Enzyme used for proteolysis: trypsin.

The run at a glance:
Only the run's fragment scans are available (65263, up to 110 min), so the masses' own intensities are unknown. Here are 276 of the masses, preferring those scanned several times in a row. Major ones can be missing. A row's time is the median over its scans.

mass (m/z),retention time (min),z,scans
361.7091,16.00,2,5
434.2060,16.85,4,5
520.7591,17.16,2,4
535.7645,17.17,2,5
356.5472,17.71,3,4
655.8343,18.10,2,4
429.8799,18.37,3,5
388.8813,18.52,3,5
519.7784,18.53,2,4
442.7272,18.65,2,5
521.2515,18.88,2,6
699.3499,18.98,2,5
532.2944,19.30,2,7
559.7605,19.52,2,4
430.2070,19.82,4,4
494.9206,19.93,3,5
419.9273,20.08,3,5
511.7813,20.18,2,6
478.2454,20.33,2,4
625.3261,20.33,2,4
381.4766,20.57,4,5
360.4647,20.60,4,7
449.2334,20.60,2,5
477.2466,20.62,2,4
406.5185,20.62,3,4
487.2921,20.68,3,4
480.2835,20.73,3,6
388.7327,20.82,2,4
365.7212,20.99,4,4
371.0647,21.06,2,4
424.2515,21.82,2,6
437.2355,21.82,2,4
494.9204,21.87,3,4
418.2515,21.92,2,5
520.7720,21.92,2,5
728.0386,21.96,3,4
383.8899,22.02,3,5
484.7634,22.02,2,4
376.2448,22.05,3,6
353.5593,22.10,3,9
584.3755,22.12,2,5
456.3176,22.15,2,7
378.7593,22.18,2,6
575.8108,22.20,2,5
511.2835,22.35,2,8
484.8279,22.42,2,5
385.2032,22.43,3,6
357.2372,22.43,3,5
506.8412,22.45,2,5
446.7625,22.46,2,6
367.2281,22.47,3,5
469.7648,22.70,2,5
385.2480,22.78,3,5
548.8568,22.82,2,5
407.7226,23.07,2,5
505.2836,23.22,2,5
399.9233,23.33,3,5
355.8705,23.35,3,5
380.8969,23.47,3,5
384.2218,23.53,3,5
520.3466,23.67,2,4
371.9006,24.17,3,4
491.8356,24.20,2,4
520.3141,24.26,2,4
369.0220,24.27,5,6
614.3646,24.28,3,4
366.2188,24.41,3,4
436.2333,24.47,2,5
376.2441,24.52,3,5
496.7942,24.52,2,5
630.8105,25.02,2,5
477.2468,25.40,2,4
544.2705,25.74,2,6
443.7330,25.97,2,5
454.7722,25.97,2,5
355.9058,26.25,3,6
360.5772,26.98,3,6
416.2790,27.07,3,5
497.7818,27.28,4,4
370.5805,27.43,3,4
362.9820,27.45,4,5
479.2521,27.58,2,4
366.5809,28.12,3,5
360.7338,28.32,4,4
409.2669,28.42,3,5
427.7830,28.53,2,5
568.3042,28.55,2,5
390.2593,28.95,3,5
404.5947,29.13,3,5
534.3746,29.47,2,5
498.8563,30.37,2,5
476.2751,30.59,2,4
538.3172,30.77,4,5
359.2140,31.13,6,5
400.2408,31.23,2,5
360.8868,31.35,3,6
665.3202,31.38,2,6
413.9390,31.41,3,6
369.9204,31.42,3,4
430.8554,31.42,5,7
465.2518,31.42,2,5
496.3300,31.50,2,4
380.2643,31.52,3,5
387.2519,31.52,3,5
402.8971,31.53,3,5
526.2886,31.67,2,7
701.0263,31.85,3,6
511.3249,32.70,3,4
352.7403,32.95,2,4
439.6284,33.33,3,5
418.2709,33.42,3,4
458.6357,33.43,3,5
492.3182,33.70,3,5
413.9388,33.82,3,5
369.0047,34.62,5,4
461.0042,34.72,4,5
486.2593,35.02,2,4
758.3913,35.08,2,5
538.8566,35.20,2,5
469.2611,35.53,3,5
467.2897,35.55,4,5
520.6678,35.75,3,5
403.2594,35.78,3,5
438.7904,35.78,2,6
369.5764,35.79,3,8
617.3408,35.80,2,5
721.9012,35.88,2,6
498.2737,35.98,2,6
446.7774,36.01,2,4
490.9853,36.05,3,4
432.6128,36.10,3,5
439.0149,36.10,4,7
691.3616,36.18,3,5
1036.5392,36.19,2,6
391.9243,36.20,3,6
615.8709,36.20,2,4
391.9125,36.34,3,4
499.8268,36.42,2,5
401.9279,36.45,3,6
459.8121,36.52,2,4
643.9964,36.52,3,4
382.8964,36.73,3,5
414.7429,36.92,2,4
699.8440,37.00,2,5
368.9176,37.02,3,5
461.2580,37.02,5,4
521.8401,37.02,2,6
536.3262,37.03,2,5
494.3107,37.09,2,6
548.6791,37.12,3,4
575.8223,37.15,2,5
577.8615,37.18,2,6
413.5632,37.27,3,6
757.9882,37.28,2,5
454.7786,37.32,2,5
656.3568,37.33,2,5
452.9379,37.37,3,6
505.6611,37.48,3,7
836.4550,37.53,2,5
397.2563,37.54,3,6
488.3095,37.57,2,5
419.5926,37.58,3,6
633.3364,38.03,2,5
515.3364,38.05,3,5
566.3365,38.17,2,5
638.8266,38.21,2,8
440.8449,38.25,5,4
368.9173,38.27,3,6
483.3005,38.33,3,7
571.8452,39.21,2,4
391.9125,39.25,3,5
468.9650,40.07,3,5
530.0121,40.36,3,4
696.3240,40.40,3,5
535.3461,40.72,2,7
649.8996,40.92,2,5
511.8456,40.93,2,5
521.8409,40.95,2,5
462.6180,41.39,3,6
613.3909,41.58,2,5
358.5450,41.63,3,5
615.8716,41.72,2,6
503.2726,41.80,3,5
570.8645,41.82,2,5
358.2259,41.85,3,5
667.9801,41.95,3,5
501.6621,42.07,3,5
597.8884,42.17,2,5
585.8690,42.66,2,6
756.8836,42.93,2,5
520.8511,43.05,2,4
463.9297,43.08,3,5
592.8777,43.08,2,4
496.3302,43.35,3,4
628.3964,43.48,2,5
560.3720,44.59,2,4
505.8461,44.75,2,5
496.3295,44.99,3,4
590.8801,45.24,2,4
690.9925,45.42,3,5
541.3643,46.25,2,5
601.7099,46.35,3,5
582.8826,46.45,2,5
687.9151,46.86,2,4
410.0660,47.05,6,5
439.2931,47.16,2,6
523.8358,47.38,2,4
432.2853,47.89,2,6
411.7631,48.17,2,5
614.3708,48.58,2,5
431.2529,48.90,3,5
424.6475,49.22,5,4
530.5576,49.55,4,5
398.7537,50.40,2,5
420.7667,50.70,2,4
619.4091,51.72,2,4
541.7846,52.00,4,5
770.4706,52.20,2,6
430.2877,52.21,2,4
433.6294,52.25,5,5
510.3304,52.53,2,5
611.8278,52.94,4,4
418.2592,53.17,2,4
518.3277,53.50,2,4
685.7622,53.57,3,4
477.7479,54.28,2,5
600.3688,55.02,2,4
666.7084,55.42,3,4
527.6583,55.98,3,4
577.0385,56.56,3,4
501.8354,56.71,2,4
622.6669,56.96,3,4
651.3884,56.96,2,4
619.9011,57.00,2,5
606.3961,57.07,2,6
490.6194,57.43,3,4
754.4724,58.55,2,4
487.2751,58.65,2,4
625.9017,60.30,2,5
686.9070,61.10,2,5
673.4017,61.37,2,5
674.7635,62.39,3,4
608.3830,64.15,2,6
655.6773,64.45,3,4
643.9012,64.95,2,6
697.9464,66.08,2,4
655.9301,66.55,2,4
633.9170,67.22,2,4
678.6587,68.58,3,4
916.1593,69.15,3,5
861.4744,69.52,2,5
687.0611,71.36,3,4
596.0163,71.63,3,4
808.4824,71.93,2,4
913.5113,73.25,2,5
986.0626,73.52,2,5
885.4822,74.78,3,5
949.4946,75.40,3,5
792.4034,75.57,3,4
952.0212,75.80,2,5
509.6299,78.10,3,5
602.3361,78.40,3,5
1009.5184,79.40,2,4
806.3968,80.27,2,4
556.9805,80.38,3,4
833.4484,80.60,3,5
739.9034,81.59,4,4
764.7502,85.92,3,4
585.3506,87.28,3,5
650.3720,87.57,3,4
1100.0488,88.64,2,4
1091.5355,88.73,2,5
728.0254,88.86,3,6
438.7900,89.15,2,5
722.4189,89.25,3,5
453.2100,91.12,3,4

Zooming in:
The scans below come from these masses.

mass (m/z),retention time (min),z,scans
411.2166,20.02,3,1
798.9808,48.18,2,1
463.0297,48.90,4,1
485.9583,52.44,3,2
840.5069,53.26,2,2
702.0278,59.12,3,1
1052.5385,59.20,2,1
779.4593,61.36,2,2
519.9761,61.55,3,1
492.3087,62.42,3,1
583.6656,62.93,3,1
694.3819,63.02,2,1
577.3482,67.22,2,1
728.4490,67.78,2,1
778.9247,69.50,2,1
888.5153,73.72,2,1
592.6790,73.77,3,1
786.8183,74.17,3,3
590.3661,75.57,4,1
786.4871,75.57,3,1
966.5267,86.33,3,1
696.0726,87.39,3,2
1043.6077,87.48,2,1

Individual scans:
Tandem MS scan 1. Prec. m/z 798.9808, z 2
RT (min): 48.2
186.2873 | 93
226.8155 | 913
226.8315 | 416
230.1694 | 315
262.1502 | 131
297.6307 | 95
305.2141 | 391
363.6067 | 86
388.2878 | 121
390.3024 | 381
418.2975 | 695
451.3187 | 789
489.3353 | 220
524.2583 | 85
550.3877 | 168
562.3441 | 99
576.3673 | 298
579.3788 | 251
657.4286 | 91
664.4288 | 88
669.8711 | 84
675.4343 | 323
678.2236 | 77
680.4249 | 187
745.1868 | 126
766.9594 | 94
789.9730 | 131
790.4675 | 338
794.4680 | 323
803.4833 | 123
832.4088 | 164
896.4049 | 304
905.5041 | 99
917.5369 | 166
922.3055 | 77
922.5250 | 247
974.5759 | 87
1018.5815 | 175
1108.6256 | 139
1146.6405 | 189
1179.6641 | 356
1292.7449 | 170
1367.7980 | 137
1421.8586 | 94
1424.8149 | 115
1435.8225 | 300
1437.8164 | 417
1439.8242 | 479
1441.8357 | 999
Fragment assignments: 305.2141 is tag ion, 390.3024 is a1, 418.2975 is b1, 451.3187 is y1, 489.3353 is b2, 576.3673 is b3, 579.3788 is y2, 657.4286 is b4-H2O, 675.4343 is b4, 680.4249 is y3, 789.9730 is parent-H2O++, 790.4675 is parent-NH3++, 794.4680 is y4, 905.5041 is y5-NH3, 917.5369 is b6, 922.5250 is y5, 1018.5815 is b7, 1108.6256 is y7, 1146.6405 is b8, 1179.6641 is y8
Leading candidate: [TMTpro]-IASVQNTQK[TMTpro] [firm]

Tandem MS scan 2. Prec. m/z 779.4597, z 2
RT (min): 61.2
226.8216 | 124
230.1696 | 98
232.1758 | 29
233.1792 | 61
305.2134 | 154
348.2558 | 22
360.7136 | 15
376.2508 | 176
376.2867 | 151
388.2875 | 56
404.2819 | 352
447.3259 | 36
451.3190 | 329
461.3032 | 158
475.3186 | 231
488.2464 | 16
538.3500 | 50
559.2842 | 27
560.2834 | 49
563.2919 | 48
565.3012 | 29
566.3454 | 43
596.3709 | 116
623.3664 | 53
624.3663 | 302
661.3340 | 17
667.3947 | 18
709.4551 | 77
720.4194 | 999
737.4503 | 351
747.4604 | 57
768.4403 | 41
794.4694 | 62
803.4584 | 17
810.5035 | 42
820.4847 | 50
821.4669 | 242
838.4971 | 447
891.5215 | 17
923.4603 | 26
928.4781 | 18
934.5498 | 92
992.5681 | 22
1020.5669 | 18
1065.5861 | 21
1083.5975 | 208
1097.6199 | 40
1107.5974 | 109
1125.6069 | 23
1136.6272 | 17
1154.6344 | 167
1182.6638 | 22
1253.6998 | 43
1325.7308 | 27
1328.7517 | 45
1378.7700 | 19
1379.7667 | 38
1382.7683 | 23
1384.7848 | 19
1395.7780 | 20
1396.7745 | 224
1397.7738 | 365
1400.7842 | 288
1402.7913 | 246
Fragment assignments: 305.2134 is tag ion, 360.7136 is y4++, 376.2867 is a1, 404.2819 is b1, 451.3190 is y1, 461.3032 is b2, 566.3454 is y2, 596.3709 is a3, 623.3664 is y3, 624.3663 is b3, 709.4551 is a4, 720.4194 is y4, 737.4503 is b4, 803.4584 is y5-H2O, 810.5035 is a5, 820.4847 is b5-H2O, 821.4669 is y5, 838.4971 is b5, 934.5498 is y6, 992.5681 is b7, 1097.6199 is y7, 1107.5974 is b8, 1136.6272 is y8-H2O, 1154.6344 is y8
Leading candidate: [TMTpro]-VGYLTPGDK[TMTpro] [firm]

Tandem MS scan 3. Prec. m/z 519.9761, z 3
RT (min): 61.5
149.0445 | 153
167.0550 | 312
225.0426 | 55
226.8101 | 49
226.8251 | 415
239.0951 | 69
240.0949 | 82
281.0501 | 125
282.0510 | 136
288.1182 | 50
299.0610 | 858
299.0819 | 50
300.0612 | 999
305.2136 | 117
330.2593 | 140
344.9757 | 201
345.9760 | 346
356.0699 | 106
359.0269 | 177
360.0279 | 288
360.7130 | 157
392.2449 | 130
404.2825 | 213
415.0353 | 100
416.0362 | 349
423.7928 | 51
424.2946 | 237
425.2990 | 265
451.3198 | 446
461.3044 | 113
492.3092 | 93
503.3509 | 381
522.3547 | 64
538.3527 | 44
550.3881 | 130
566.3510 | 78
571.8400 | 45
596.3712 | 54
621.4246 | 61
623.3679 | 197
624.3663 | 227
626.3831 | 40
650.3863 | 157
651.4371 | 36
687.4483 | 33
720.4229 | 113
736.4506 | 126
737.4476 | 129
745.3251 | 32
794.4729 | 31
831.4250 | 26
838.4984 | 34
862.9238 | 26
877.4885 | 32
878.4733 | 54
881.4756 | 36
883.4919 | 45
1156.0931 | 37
Same neutral mass as scan 2, in a different charge state and at about the same time. Recurring here: that scan's b3, b4, b5, y1, y2, y3, y4 and y4++.
Fragment assignments: 305.2136 is tag ion, 360.7130 is y4++, 404.2825 is b1, 451.3198 is y1, 461.3044 is b2, 566.3510 is y2, 596.3712 is a3, 623.3679 is y3, 624.3663 is b3, 720.4229 is y4, 737.4476 is b4, 838.4984 is b5
Leading candidate: [TMTpro]-VGYLTPGDK[TMTpro] [firm]

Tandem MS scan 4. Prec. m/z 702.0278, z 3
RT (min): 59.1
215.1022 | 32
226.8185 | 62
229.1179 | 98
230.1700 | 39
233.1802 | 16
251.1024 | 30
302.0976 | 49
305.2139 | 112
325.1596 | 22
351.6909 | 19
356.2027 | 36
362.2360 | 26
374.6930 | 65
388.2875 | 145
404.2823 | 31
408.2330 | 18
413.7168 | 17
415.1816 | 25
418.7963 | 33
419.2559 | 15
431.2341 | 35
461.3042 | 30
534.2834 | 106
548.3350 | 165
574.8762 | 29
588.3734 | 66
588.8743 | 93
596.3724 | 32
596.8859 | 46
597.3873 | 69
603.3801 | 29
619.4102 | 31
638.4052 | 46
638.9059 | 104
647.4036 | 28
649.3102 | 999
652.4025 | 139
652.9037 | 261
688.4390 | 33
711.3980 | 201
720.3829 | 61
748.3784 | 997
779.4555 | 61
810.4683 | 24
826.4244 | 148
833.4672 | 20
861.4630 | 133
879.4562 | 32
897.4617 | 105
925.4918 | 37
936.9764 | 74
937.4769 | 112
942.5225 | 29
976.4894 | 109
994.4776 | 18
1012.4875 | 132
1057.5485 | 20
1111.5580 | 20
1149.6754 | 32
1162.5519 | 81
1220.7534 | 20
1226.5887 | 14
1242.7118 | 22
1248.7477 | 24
Fragment assignments: 215.1022 is y2-NH3, 229.1179 is internal-ID, 302.0976 is internal-DAD, 305.2139 is tag ion, 362.2360 is b1, 415.1816 is internal-IDAD, 419.2559 is b2, 534.2834 is b3, 548.3350 is internal-K[TMTpro]D, 596.3724 is internal-YK[TMTpro], 647.4036 is internal-K[TMTpro]DV, 649.3102 is b4, 711.3980 is internal-DYK[TMTpro], 720.3829 is a5, 748.3784 is b5, 779.4555 is y4, 810.4683 is internal-YK[TMTpro]DV, 826.4244 is internal-DYK[TMTpro]D, 833.4672 is a6, 861.4630 is b6, 879.4562 is b11++, 925.4918 is y5-NH3, 936.9764 is b12++, 937.4769 is b12++ isotope, 942.5225 is y5, 976.4894 is b7, 1057.5485 is y6, 1111.5580 is y7-NH3, 1162.5519 is b9, 1226.5887 is y8-NH3
Leading candidate: [TMTpro]-GGDDVIDADYK[TMTpro]DVN [firm]

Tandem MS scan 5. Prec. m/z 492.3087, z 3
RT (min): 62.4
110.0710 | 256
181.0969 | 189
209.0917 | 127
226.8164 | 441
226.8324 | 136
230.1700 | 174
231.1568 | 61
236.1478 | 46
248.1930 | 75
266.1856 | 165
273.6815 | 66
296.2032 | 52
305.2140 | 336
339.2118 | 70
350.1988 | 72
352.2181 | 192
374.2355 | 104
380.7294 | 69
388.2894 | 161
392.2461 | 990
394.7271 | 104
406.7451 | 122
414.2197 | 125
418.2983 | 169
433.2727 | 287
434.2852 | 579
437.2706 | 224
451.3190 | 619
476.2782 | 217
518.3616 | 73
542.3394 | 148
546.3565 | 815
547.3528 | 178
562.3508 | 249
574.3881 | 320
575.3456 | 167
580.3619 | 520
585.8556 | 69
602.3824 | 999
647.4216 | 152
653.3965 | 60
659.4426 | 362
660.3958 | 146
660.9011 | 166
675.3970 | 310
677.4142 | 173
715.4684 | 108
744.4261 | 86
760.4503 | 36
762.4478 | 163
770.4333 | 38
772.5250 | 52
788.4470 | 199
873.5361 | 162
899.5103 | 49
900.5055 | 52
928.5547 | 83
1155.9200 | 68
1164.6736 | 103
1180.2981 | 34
Fragment assignments: 181.0969 is internal-T[Dehydrated]P, 305.2140 is tag ion, 339.2118 is y3++, 380.7294 is y4++, 392.2461 is b1, 437.2706 is y5++, 451.3190 is y1, 542.3394 is y7++, 562.3508 is y2-H2O, 574.3881 is a3, 580.3619 is y2, 602.3824 is b3, 677.4142 is y3, 715.4684 is b4, 760.4503 is y4, 873.5361 is y5
Leading candidate: [TMTpro]-SPLLT[Dehydrated]PEK[TMTpro] [good]

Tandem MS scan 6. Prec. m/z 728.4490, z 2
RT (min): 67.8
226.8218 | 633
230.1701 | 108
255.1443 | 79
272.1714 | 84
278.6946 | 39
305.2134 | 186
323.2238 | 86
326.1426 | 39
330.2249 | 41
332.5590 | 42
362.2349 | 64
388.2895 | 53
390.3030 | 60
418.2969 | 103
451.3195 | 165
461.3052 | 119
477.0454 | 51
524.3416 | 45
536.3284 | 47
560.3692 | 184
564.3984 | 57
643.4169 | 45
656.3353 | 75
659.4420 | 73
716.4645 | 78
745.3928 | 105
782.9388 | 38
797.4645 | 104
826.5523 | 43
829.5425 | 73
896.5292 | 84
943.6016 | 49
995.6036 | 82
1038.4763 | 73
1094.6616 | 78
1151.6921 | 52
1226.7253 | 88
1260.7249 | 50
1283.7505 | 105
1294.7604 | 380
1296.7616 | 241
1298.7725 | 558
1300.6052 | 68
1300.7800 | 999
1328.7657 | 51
Fragment assignments: 255.1443 is y2-NH3, 272.1714 is y2, 305.2134 is tag ion, 362.2349 is b1, 461.3052 is b2, 560.3692 is b3, 659.4420 is b4, 716.4645 is b5, 797.4645 is y7, 829.5425 is b6, 896.5292 is y8, 943.6016 is b7, 995.6036 is y9, 1094.6616 is y10
Leading candidate: [TMTpro]-GVVVGLNQIPR [firm]

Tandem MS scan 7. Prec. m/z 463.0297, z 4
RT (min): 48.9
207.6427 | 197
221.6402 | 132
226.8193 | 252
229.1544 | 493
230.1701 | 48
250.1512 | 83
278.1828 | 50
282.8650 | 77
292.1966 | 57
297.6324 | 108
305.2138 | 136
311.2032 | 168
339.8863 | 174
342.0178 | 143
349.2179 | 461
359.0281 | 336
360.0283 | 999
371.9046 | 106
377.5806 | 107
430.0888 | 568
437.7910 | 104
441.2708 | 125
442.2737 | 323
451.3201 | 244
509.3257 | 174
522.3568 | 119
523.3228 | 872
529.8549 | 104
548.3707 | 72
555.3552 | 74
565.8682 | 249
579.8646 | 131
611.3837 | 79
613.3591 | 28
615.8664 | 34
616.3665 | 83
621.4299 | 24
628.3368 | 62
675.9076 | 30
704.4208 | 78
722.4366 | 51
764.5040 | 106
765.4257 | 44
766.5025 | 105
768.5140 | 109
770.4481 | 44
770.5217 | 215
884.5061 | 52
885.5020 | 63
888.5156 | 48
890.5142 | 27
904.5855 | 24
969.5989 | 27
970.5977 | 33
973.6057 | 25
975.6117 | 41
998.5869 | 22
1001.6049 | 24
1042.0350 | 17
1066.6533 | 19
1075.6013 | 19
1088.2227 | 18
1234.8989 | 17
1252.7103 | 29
Fragment assignments: 221.6402 is b1++, 250.1512 is b2++, 305.2138 is tag ion, 442.2737 is b1, 451.3201 is y1, 529.8549 is y6++, 548.3707 is y2, 611.3837 is y7++, 628.3368 is b3, 675.9076 is y8++, 704.4208 is y9++
Leading candidate: [TMTpro]-HGEYLQIRPK[TMTpro] [good]

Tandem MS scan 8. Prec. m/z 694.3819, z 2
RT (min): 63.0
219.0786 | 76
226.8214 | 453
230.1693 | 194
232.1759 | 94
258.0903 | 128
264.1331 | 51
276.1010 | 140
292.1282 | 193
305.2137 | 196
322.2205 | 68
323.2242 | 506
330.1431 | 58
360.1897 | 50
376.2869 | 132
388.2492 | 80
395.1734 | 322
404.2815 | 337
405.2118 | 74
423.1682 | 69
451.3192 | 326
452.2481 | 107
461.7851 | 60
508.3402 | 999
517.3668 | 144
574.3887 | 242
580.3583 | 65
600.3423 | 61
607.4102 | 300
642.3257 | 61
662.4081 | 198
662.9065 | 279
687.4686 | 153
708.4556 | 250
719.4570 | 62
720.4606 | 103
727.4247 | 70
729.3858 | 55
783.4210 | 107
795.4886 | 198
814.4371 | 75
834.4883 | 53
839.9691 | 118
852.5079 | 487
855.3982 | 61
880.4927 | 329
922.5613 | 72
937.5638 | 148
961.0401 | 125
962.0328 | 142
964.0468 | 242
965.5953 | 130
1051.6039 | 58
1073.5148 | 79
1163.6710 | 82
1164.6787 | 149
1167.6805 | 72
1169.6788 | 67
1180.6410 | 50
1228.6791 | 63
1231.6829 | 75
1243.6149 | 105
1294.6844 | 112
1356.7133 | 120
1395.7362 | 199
Fragment assignments: 219.0786 is b2, 258.0903 is b3-H2O, 276.1010 is b3, 292.1282 is internal-SGF, 305.2137 is tag ion, 395.1734 is a4, 405.2118 is internal-SGFL, 423.1682 is b4, 451.3192 is y1, 508.3402 is y2, 607.4102 is y3, 708.4556 is y4, 795.4886 is y5, 852.5079 is y6, 965.5953 is y7, 1169.6788 is y9
Leading candidate: MSGFLGSTVGK[TMTpro] [firm]

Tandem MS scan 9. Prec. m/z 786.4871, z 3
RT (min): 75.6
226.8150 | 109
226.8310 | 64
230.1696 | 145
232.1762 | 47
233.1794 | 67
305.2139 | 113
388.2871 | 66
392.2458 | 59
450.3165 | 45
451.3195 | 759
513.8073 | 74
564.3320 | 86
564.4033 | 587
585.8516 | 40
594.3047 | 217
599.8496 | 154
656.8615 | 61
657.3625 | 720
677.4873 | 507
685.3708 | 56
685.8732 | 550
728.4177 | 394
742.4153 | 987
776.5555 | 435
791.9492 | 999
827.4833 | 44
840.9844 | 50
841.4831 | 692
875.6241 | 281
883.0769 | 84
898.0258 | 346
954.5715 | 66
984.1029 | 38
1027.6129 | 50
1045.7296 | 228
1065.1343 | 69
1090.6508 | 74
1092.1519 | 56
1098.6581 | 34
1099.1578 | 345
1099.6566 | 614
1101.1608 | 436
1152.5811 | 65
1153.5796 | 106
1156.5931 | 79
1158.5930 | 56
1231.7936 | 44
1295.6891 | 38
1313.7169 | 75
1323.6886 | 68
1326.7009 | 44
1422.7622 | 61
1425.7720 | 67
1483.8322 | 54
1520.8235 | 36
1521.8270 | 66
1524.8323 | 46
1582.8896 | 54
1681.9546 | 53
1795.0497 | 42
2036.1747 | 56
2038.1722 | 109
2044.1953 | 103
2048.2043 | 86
Fragment assignments: 305.2139 is tag ion, 392.2458 is b1, 451.3195 is y1, 513.8073 is b4++, 564.3320 is b5++, 564.4033 is y2, 594.3047 is b3, 599.8496 is b6++, 677.4873 is y3, 776.5555 is y4, 840.9844 is b11++, 875.6241 is y5, 1045.7296 is y7
Leading candidate: [TMTpro]-SSDK[TMTpro]TANGIVVLIK[TMTpro] [firm]

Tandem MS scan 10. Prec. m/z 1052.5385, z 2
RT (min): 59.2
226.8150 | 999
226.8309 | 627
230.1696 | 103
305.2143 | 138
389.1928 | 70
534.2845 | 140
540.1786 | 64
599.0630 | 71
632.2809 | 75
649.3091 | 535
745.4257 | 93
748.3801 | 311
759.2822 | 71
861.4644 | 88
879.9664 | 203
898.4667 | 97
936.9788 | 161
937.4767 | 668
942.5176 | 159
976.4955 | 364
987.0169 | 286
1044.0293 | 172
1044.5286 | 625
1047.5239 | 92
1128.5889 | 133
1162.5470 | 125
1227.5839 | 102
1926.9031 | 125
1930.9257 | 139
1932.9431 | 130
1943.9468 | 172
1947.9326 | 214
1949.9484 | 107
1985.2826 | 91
Same neutral mass as scan 4, at another charge and at about the same time. Shared peaks include that scan's b3, b4, b5, b6, b7, b9, b12++ and y5.
Fragment assignments: 305.2143 is tag ion, 534.2845 is b3, 649.3091 is b4, 748.3801 is b5, 861.4644 is b6, 936.9788 is b12++, 942.5176 is y5, 976.4955 is b7, 1044.0293 is parent-NH3++, 1047.5239 is b8, 1128.5889 is y7, 1162.5470 is b9
Leading candidate: [TMTpro]-GGDDVIDADYK[TMTpro]DVN [firm]

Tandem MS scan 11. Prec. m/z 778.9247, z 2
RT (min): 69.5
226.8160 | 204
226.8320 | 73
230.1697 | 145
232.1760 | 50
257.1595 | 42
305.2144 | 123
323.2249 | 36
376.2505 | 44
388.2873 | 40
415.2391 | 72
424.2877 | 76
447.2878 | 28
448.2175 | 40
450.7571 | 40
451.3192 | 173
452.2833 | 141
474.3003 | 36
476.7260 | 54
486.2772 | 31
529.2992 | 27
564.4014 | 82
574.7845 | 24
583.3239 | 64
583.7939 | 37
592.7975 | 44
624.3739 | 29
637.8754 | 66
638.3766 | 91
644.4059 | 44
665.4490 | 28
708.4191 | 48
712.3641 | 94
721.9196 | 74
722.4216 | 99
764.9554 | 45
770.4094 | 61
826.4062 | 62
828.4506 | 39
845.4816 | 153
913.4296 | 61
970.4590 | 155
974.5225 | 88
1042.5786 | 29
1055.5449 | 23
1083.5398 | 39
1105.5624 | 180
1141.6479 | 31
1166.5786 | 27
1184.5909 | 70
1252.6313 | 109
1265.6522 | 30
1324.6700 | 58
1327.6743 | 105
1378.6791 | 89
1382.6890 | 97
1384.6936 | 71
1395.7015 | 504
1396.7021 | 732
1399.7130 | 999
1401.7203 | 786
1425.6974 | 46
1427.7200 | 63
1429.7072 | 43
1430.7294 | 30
Fragment assignments: 257.1595 is y2-NH3, 305.2144 is tag ion, 424.2877 is a1, 452.2833 is b1, 474.3003 is y4, 583.3239 is b2, 644.4059 is y6, 712.3641 is b3, 770.4094 is parent-NH3++, 826.4062 is b4, 828.4506 is y8-NH3, 845.4816 is y8, 913.4296 is b5, 970.4590 is b6, 974.5225 is y9, 1055.5449 is a7, 1083.5398 is b7, 1105.5624 is y10, 1166.5786 is b8-H2O, 1184.5909 is b8, 1265.6522 is b9-H2O
Leading candidate: [TMTpro]-FMENSGLTVVR [firm]

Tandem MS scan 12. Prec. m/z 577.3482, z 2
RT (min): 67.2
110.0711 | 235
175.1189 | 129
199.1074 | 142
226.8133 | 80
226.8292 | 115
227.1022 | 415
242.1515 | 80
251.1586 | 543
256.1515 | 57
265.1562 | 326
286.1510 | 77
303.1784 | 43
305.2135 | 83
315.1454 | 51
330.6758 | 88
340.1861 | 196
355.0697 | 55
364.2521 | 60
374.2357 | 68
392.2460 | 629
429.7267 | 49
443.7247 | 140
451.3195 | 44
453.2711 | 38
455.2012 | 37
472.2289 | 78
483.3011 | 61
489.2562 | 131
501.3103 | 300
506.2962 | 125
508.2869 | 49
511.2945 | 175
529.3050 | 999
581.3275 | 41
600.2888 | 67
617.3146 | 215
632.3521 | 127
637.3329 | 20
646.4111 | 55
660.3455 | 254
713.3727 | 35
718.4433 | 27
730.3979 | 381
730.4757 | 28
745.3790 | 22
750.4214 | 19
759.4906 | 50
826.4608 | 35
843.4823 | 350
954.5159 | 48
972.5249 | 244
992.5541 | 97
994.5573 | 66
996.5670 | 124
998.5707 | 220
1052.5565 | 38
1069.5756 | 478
Fragment assignments: 175.1189 is y1, 305.2135 is tag ion, 508.2869 is y4, 637.3329 is y5, 646.4111 is b3, 750.4214 is y6, 759.4906 is b4
Leading candidate: [TMTpro]-VLELYGR [fair]
Probably co-isolated: [TMTpro]-SHMPEILQWQR [z=3] - 303.1784 is y2, 489.2562 is y3, 529.3050 is b2, 617.3146 is y4, 660.3455 is b3, 730.3979 is y5, 843.4823 is y6, 972.5249 is y7, 1069.5756 is y8

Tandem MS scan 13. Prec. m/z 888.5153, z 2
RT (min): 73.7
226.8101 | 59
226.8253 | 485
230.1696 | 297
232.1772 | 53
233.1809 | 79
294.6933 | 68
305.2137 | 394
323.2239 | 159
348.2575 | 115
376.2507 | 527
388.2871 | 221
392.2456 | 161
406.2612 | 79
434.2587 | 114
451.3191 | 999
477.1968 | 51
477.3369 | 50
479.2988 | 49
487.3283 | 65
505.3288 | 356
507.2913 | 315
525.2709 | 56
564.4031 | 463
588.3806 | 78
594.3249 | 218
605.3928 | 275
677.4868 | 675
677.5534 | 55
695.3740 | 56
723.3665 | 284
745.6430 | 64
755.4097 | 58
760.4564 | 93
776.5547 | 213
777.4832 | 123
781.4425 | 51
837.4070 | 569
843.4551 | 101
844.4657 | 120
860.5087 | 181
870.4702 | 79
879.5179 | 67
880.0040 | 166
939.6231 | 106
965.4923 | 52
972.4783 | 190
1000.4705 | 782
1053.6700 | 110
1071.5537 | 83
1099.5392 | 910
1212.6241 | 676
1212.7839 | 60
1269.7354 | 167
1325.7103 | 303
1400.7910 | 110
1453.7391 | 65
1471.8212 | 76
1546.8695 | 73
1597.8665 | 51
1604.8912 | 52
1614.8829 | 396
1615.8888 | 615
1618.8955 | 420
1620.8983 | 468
Fragment assignments: 305.2137 is tag ion, 348.2575 is a1, 376.2507 is b1, 451.3191 is y1, 479.2988 is a2, 507.2913 is b2, 564.4031 is y2, 594.3249 is b3, 677.4868 is y3, 695.3740 is a4, 723.3665 is b4, 776.5547 is y4, 837.4070 is b5, 880.0040 is parent-NH3++, 939.6231 is y5, 972.4783 is a6, 1000.4705 is b6, 1053.6700 is y6, 1099.5392 is b7, 1212.6241 is b8, 1269.7354 is y8, 1325.7103 is b9
Leading candidate: [TMTpro]-AMSENYVLLK[TMTpro] [firm]

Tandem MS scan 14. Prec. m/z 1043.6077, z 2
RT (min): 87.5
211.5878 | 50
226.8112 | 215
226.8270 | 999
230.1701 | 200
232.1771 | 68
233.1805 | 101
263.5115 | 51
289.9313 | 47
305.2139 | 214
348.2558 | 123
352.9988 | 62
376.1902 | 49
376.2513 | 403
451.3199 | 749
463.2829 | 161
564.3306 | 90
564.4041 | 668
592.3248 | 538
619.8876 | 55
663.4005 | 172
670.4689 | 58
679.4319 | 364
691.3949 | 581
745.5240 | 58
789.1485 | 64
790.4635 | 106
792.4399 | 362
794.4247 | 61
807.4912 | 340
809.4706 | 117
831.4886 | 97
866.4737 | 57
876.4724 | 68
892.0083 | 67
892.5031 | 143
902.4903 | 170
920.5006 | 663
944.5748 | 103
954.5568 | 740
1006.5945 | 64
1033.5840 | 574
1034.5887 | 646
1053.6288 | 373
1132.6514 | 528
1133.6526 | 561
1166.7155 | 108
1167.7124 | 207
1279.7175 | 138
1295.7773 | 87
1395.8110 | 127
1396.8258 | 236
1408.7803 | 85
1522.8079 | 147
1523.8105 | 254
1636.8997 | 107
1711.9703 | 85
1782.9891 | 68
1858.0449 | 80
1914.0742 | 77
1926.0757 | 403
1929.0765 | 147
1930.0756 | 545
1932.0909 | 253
Fragment assignments: 305.2139 is tag ion, 348.2558 is a1, 376.2513 is b1, 451.3199 is y1, 463.2829 is b2, 564.3306 is a3, 564.4041 is y2, 592.3248 is b3, 663.4005 is a4, 679.4319 is y3, 691.3949 is b4, 790.4635 is y4-NH3, 792.4399 is b5, 807.4912 is y4, 892.5031 is a6, 902.4903 is b6-H2O, 920.5006 is b6, 954.5568 is y5, 1033.5840 is b7, 1034.5887 is b7 isotope, 1053.6288 is y6, 1132.6514 is b8, 1133.6526 is b8 isotope, 1166.7155 is y7, 1279.7175 is b9, 1395.8110 is y9, 1522.8079 is b11, 1523.8105 is b11 isotope
Leading candidate: [TMTpro]-ASEVTQLVFQDLK[TMTpro] [firm]

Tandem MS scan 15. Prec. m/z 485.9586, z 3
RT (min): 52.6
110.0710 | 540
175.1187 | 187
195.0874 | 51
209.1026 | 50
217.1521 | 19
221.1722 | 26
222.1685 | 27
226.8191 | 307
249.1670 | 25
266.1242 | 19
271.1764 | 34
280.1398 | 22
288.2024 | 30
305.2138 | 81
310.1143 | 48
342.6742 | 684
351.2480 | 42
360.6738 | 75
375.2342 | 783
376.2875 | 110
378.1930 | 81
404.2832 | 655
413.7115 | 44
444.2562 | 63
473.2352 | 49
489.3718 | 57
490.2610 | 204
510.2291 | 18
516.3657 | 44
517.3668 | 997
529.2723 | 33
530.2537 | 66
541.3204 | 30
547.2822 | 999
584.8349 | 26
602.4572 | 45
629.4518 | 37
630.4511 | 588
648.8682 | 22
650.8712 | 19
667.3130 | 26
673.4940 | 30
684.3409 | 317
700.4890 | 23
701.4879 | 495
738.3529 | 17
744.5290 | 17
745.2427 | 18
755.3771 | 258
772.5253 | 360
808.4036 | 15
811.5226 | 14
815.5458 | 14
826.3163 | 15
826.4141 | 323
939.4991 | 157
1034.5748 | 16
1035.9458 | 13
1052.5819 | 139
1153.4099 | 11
Fragment assignments: 110.0710 is H immonium, 175.1187 is y1, 195.0874 is internal-HG, 209.1026 is internal-AH, 266.1242 is internal-AHG, 271.1764 is y2-NH3, 280.1398 is internal-AAH, 288.2024 is y2, 305.2138 is tag ion, 310.1143 is internal-HGN[Deamidated], 342.6742 is y6++, 375.2342 is y3, 376.2875 is a1, 378.1930 is y7++, 404.2832 is b1, 413.7115 is y8++, 473.2352 is y4-NH3, 489.3718 is a2, 490.2610 is y4, 517.3668 is b2, 529.2723 is y5-H2O, 530.2537 is y5-NH3, 541.3204 is b8++, 547.2822 is y5, 584.8349 is b9++, 602.4572 is a3, 630.4511 is b3, 667.3130 is y6-NH3, 673.4940 is a4, 684.3409 is y6, 701.4879 is b4, 738.3529 is y7-NH3, 744.5290 is a5, 755.3771 is y7, 772.5253 is b5, 808.4036 is y8-H2O, 826.4141 is y8, 939.4991 is y9, 1034.5748 is y10-H2O, 1052.5819 is y10
Leading candidate: [TMTpro]-VIIAAHGN[Deamidated]SLR [firm]

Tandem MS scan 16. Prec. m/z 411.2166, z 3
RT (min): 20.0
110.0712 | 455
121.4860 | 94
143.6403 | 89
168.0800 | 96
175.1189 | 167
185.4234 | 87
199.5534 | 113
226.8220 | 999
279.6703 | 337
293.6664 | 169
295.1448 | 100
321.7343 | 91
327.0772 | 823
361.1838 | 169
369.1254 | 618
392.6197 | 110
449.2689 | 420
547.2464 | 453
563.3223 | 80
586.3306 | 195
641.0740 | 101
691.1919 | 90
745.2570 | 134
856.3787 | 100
Fragment assignments: 110.0712 is H immonium, 175.1189 is y1, 293.6664 is b3++, 361.1838 is y3, 449.2689 is b2, 547.2464 is y5, 586.3306 is b3
Leading candidate: [TMTpro]-GSHVADADR [fair]

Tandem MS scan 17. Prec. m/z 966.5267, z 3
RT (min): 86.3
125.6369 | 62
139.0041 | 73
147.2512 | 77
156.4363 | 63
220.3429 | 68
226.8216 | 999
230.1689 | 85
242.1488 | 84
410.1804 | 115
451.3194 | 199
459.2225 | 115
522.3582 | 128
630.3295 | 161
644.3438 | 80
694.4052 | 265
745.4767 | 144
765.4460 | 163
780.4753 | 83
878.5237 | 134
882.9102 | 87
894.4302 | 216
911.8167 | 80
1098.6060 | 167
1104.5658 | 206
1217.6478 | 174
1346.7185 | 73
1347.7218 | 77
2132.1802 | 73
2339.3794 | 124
Fragment assignments: 242.1488 is internal-LAG, 451.3194 is y1, 522.3582 is y2, 694.4052 is y4, 765.4460 is y5, 878.5237 is y6, 894.4302 is b5, 1098.6060 is y8, 1104.5658 is b7, 1217.6478 is b8
Leading candidate: [TMTpro]-MQENSPLLQLQNVGYLAGDAK[TMTpro] [good]

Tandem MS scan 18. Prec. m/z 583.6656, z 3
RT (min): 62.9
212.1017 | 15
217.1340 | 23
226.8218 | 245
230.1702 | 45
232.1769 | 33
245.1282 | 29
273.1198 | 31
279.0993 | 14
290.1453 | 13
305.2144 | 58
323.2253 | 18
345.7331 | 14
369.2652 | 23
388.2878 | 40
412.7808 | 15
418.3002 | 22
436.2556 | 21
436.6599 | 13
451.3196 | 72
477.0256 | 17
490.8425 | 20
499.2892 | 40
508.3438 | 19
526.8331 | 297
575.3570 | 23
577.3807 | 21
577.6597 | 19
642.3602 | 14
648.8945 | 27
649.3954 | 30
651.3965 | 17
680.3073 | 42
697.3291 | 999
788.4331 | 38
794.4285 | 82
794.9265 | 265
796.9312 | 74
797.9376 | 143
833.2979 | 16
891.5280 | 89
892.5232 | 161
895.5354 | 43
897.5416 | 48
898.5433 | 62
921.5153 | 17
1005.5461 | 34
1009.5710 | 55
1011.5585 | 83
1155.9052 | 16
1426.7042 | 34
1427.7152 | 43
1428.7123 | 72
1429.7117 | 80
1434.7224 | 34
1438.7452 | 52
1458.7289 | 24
Fragment assignments: 273.1198 is y2-NH3, 290.1453 is y2, 305.2144 is tag ion, 369.2652 is b1++, 412.7808 is b2++, 526.8331 is b4++, 575.3570 is b5++, 577.6597 is parent-H2O+++, 648.8945 is b6++, 649.3954 is b6++ isotope, 680.3073 is y5-NH3, 697.3291 is y5
Leading candidate: [TMTpro]-K[TMTpro]SLDPFYDR [firm]

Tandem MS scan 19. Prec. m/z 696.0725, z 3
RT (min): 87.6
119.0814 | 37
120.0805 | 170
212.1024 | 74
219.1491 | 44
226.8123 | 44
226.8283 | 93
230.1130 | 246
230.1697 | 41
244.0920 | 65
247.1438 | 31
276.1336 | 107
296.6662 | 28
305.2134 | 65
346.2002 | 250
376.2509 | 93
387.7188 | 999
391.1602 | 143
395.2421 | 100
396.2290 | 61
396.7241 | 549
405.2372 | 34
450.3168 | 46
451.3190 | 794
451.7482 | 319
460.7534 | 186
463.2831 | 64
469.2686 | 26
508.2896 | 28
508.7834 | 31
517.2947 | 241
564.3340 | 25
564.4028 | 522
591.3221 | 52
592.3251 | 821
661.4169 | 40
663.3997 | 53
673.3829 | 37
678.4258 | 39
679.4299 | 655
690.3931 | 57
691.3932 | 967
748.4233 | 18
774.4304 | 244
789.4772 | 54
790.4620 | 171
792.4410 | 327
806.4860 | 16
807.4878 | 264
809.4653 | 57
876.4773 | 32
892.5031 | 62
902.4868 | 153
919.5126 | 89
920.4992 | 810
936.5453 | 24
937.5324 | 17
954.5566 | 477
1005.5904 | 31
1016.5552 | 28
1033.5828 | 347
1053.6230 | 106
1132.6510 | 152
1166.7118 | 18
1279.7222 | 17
The same neutral mass as scan 14, at another charge and at about the same time. Shared peaks include that scan's b9, y1, y2, y3, y4, y5, y6 and y7.
Fragment assignments: 120.0805 is F immonium, 212.1024 is internal-TQ-H2O, 219.1491 is internal-VF-CO, 230.1130 is internal-TQ, 244.0920 is internal-QD, 247.1438 is internal-VF, 276.1336 is internal-FQ, 305.2134 is tag ion, 376.2509 is b1, 391.1602 is internal-FQD, 395.2421 is y4-H2O++, 451.3190 is y1, 463.2831 is b2, 469.2686 is y5-NH3++, 564.3340 is a3, 564.4028 is y2, 592.3251 is b3, 661.4169 is y3-H2O, 663.3997 is a4, 673.3829 is b4-H2O, 679.4299 is y3, 690.3931 is parent-NH3+++, 691.3932 is b4, 774.4304 is b5-H2O, 789.4772 is y4-H2O, 790.4620 is y4-NH3, 792.4410 is b5, 807.4878 is y4, 892.5031 is a6, 902.4868 is b6-H2O, 920.4992 is b6, 936.5453 is y5-H2O, 937.5324 is y5-NH3, 954.5566 is y5, 1005.5904 is a7, 1016.5552 is b7-NH3, 1033.5828 is b7, 1053.6230 is y6, 1132.6510 is b8, 1166.7118 is y7, 1279.7222 is b9
Leading candidate: [TMTpro]-ASEVTQLVFQDLK[TMTpro] [firm]

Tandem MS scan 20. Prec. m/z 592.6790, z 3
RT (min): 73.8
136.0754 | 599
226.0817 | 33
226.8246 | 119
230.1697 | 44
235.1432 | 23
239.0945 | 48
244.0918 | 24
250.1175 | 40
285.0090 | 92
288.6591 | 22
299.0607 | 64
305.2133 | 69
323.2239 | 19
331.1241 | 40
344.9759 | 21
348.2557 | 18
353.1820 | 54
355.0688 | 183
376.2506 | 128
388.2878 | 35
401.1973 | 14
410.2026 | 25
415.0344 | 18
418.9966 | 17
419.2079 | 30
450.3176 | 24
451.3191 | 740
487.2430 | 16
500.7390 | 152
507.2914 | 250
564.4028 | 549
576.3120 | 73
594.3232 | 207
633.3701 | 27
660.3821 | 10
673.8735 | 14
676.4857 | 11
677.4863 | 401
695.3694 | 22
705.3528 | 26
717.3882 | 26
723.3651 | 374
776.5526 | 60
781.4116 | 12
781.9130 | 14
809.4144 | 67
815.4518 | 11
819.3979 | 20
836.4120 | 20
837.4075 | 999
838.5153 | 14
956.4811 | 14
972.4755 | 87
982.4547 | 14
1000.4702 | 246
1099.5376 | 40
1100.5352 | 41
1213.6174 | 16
The same neutral mass as scan 13, at another charge and at about the same time. Shared peaks include that scan's b4, b5, b6, b7, y1, y2, y3 and y4.
Fragment assignments: 136.0754 is Y immonium, 226.0817 is internal-EN-H2O, 244.0918 is internal-EN, 305.2133 is tag ion, 331.1241 is internal-SEN, 348.2557 is a1, 376.2506 is b1, 451.3191 is y1, 507.2914 is b2, 564.4028 is y2, 576.3120 is b3-H2O, 594.3232 is b3, 677.4863 is y3, 695.3694 is a4, 705.3528 is b4-H2O, 723.3651 is b4, 776.5526 is y4, 809.4144 is a5, 819.3979 is b5-H2O, 837.4075 is b5, 972.4755 is a6, 982.4547 is b6-H2O, 1000.4702 is b6, 1099.5376 is b7, 1100.5352 is b7 isotope
Leading candidate: [TMTpro]-AMSENYVLLK[TMTpro] [firm]

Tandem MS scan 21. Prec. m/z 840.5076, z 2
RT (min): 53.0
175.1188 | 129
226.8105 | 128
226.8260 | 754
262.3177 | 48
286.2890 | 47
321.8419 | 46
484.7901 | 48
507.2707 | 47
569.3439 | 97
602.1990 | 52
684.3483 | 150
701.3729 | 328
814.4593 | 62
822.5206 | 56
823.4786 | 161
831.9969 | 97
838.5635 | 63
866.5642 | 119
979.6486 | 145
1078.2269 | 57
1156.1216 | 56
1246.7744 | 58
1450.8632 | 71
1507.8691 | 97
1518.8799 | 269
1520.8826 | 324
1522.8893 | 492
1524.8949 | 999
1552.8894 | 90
Fragment assignments: 175.1188 is y1, 507.2707 is y4, 684.3483 is y6-NH3, 701.3729 is y6, 814.4593 is y7, 831.9969 is parent-NH3++, 838.5635 is a2, 866.5642 is b2, 979.6486 is b3, 1246.7744 is y8
Leading candidate: [TMTpro]-EK[TMTpro]LPPGFQR [firm]

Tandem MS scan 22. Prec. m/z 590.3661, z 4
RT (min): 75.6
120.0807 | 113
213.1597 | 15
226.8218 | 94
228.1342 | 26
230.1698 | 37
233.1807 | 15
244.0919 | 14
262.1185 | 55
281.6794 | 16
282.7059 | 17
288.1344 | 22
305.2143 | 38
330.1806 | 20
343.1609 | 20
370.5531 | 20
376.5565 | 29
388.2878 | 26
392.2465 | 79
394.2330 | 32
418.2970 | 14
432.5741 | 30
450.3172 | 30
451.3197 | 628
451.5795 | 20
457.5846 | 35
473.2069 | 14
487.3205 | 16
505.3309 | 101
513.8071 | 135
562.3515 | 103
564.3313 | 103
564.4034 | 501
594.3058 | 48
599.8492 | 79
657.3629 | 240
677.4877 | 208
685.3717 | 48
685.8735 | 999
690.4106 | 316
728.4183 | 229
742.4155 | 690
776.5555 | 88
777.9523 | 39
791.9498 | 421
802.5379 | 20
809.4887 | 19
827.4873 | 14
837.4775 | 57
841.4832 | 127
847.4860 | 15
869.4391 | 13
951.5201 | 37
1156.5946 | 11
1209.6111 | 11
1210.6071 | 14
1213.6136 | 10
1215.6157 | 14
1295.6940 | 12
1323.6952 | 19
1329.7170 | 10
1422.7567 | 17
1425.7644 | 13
Relative to scan 9, the neutral mass is about 1.00 Da heavier. The peaks in common include that scan's b3, b4++, b5++, b6++, y1, y2, y3 and y4. Moved by the same mass, divided by the ion's charge: scan 9's b11++ to 841.4832.
Fragment assignments: 213.1597 is internal-IV, 244.0919 is internal-AN[Deamidated]G, 282.7059 is y2++, 305.2143 is tag ion, 392.2465 is b1, 451.3197 is y1, 513.8071 is b4++, 564.3313 is b5++, 564.4034 is y2, 594.3058 is b3, 599.8492 is b6++, 657.3629 is b7++, 677.4877 is y3, 685.8735 is b8++, 742.4155 is b9++, 776.5555 is y4, 791.9498 is b10++, 841.4832 is b11++
Leading candidate: [TMTpro]-SSDK[TMTpro]TAN[Deamidated]GIVVLIK[TMTpro] [firm]

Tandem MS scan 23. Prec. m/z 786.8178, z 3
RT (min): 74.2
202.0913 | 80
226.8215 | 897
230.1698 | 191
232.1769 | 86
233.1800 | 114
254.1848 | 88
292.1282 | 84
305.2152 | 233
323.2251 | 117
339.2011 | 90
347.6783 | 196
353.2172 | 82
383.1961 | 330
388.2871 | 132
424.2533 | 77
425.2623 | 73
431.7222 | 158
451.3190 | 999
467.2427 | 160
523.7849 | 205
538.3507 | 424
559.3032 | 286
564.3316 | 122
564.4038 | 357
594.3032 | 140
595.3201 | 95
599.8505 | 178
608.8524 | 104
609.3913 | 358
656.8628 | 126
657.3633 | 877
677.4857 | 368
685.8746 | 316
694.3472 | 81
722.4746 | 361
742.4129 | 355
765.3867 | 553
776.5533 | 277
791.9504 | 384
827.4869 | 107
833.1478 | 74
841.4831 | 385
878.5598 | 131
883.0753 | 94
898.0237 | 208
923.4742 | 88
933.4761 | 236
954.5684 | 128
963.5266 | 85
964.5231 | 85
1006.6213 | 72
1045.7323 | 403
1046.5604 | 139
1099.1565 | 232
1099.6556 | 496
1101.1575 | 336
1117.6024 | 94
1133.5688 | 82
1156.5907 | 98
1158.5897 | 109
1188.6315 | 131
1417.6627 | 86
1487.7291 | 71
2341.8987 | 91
The same neutral mass as scan 22, at another charge. Recurring here: that scan's b8++, b9++, b10++, b11++, y1, y2, y3 and y4.
Fragment assignments: 305.2152 is tag ion, 451.3190 is y1, 564.3316 is b5++, 564.4038 is y2, 594.3032 is b3, 599.8505 is b6++, 657.3633 is b7++, 677.4857 is y3, 685.8746 is b8++, 742.4129 is b9++, 776.5533 is y4, 791.9504 is b10++, 841.4831 is b11++, 883.0753 is y11++, 898.0237 is b12++, 954.5684 is b13++, 1045.7323 is y7
Leading candidate: [TMTpro]-SSDK[TMTpro]TAN[Deamidated]GIVVLIK[TMTpro] [firm]

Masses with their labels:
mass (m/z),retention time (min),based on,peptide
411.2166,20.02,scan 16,[TMTpro]-GSHVADADR (uncertain)
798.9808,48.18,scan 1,[TMTpro]-IASVQNTQK[TMTpro]
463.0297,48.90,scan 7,[TMTpro]-HGEYLQIRPK[TMTpro]
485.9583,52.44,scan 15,[TMTpro]-VIIAAHGN[Deamidated]SLR
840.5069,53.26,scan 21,[TMTpro]-EK[TMTpro]LPPGFQR
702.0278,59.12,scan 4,[TMTpro]-GGDDVIDADYK[TMTpro]DVN
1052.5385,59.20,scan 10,[TMTpro]-GGDDVIDADYK[TMTpro]DVN
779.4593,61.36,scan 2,[TMTpro]-VGYLTPGDK[TMTpro]
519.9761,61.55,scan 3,[TMTpro]-VGYLTPGDK[TMTpro]
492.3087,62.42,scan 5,[TMTpro]-SPLLT[Dehydrated]PEK[TMTpro]
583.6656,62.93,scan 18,[TMTpro]-K[TMTpro]SLDPFYDR
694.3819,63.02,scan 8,MSGFLGSTVGK[TMTpro]
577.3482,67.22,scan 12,[TMTpro]-VLELYGR (uncertain)
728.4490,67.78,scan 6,[TMTpro]-GVVVGLNQIPR
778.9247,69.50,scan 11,[TMTpro]-FMENSGLTVVR
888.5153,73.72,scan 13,[TMTpro]-AMSENYVLLK[TMTpro]
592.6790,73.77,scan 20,[TMTpro]-AMSENYVLLK[TMTpro]
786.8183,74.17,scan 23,[TMTpro]-SSDK[TMTpro]TAN[Deamidated]GIVVLIK[TMTpro]
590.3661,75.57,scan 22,[TMTpro]-SSDK[TMTpro]TAN[Deamidated]GIVVLIK[TMTpro]
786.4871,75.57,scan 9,[TMTpro]-SSDK[TMTpro]TANGIVVLIK[TMTpro]
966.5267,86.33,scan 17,[TMTpro]-MQENSPLLQLQNVGYLAGDAK[TMTpro]
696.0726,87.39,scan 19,[TMTpro]-ASEVTQLVFQDLK[TMTpro]
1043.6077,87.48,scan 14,[TMTpro]-ASEVTQLVFQDLK[TMTpro]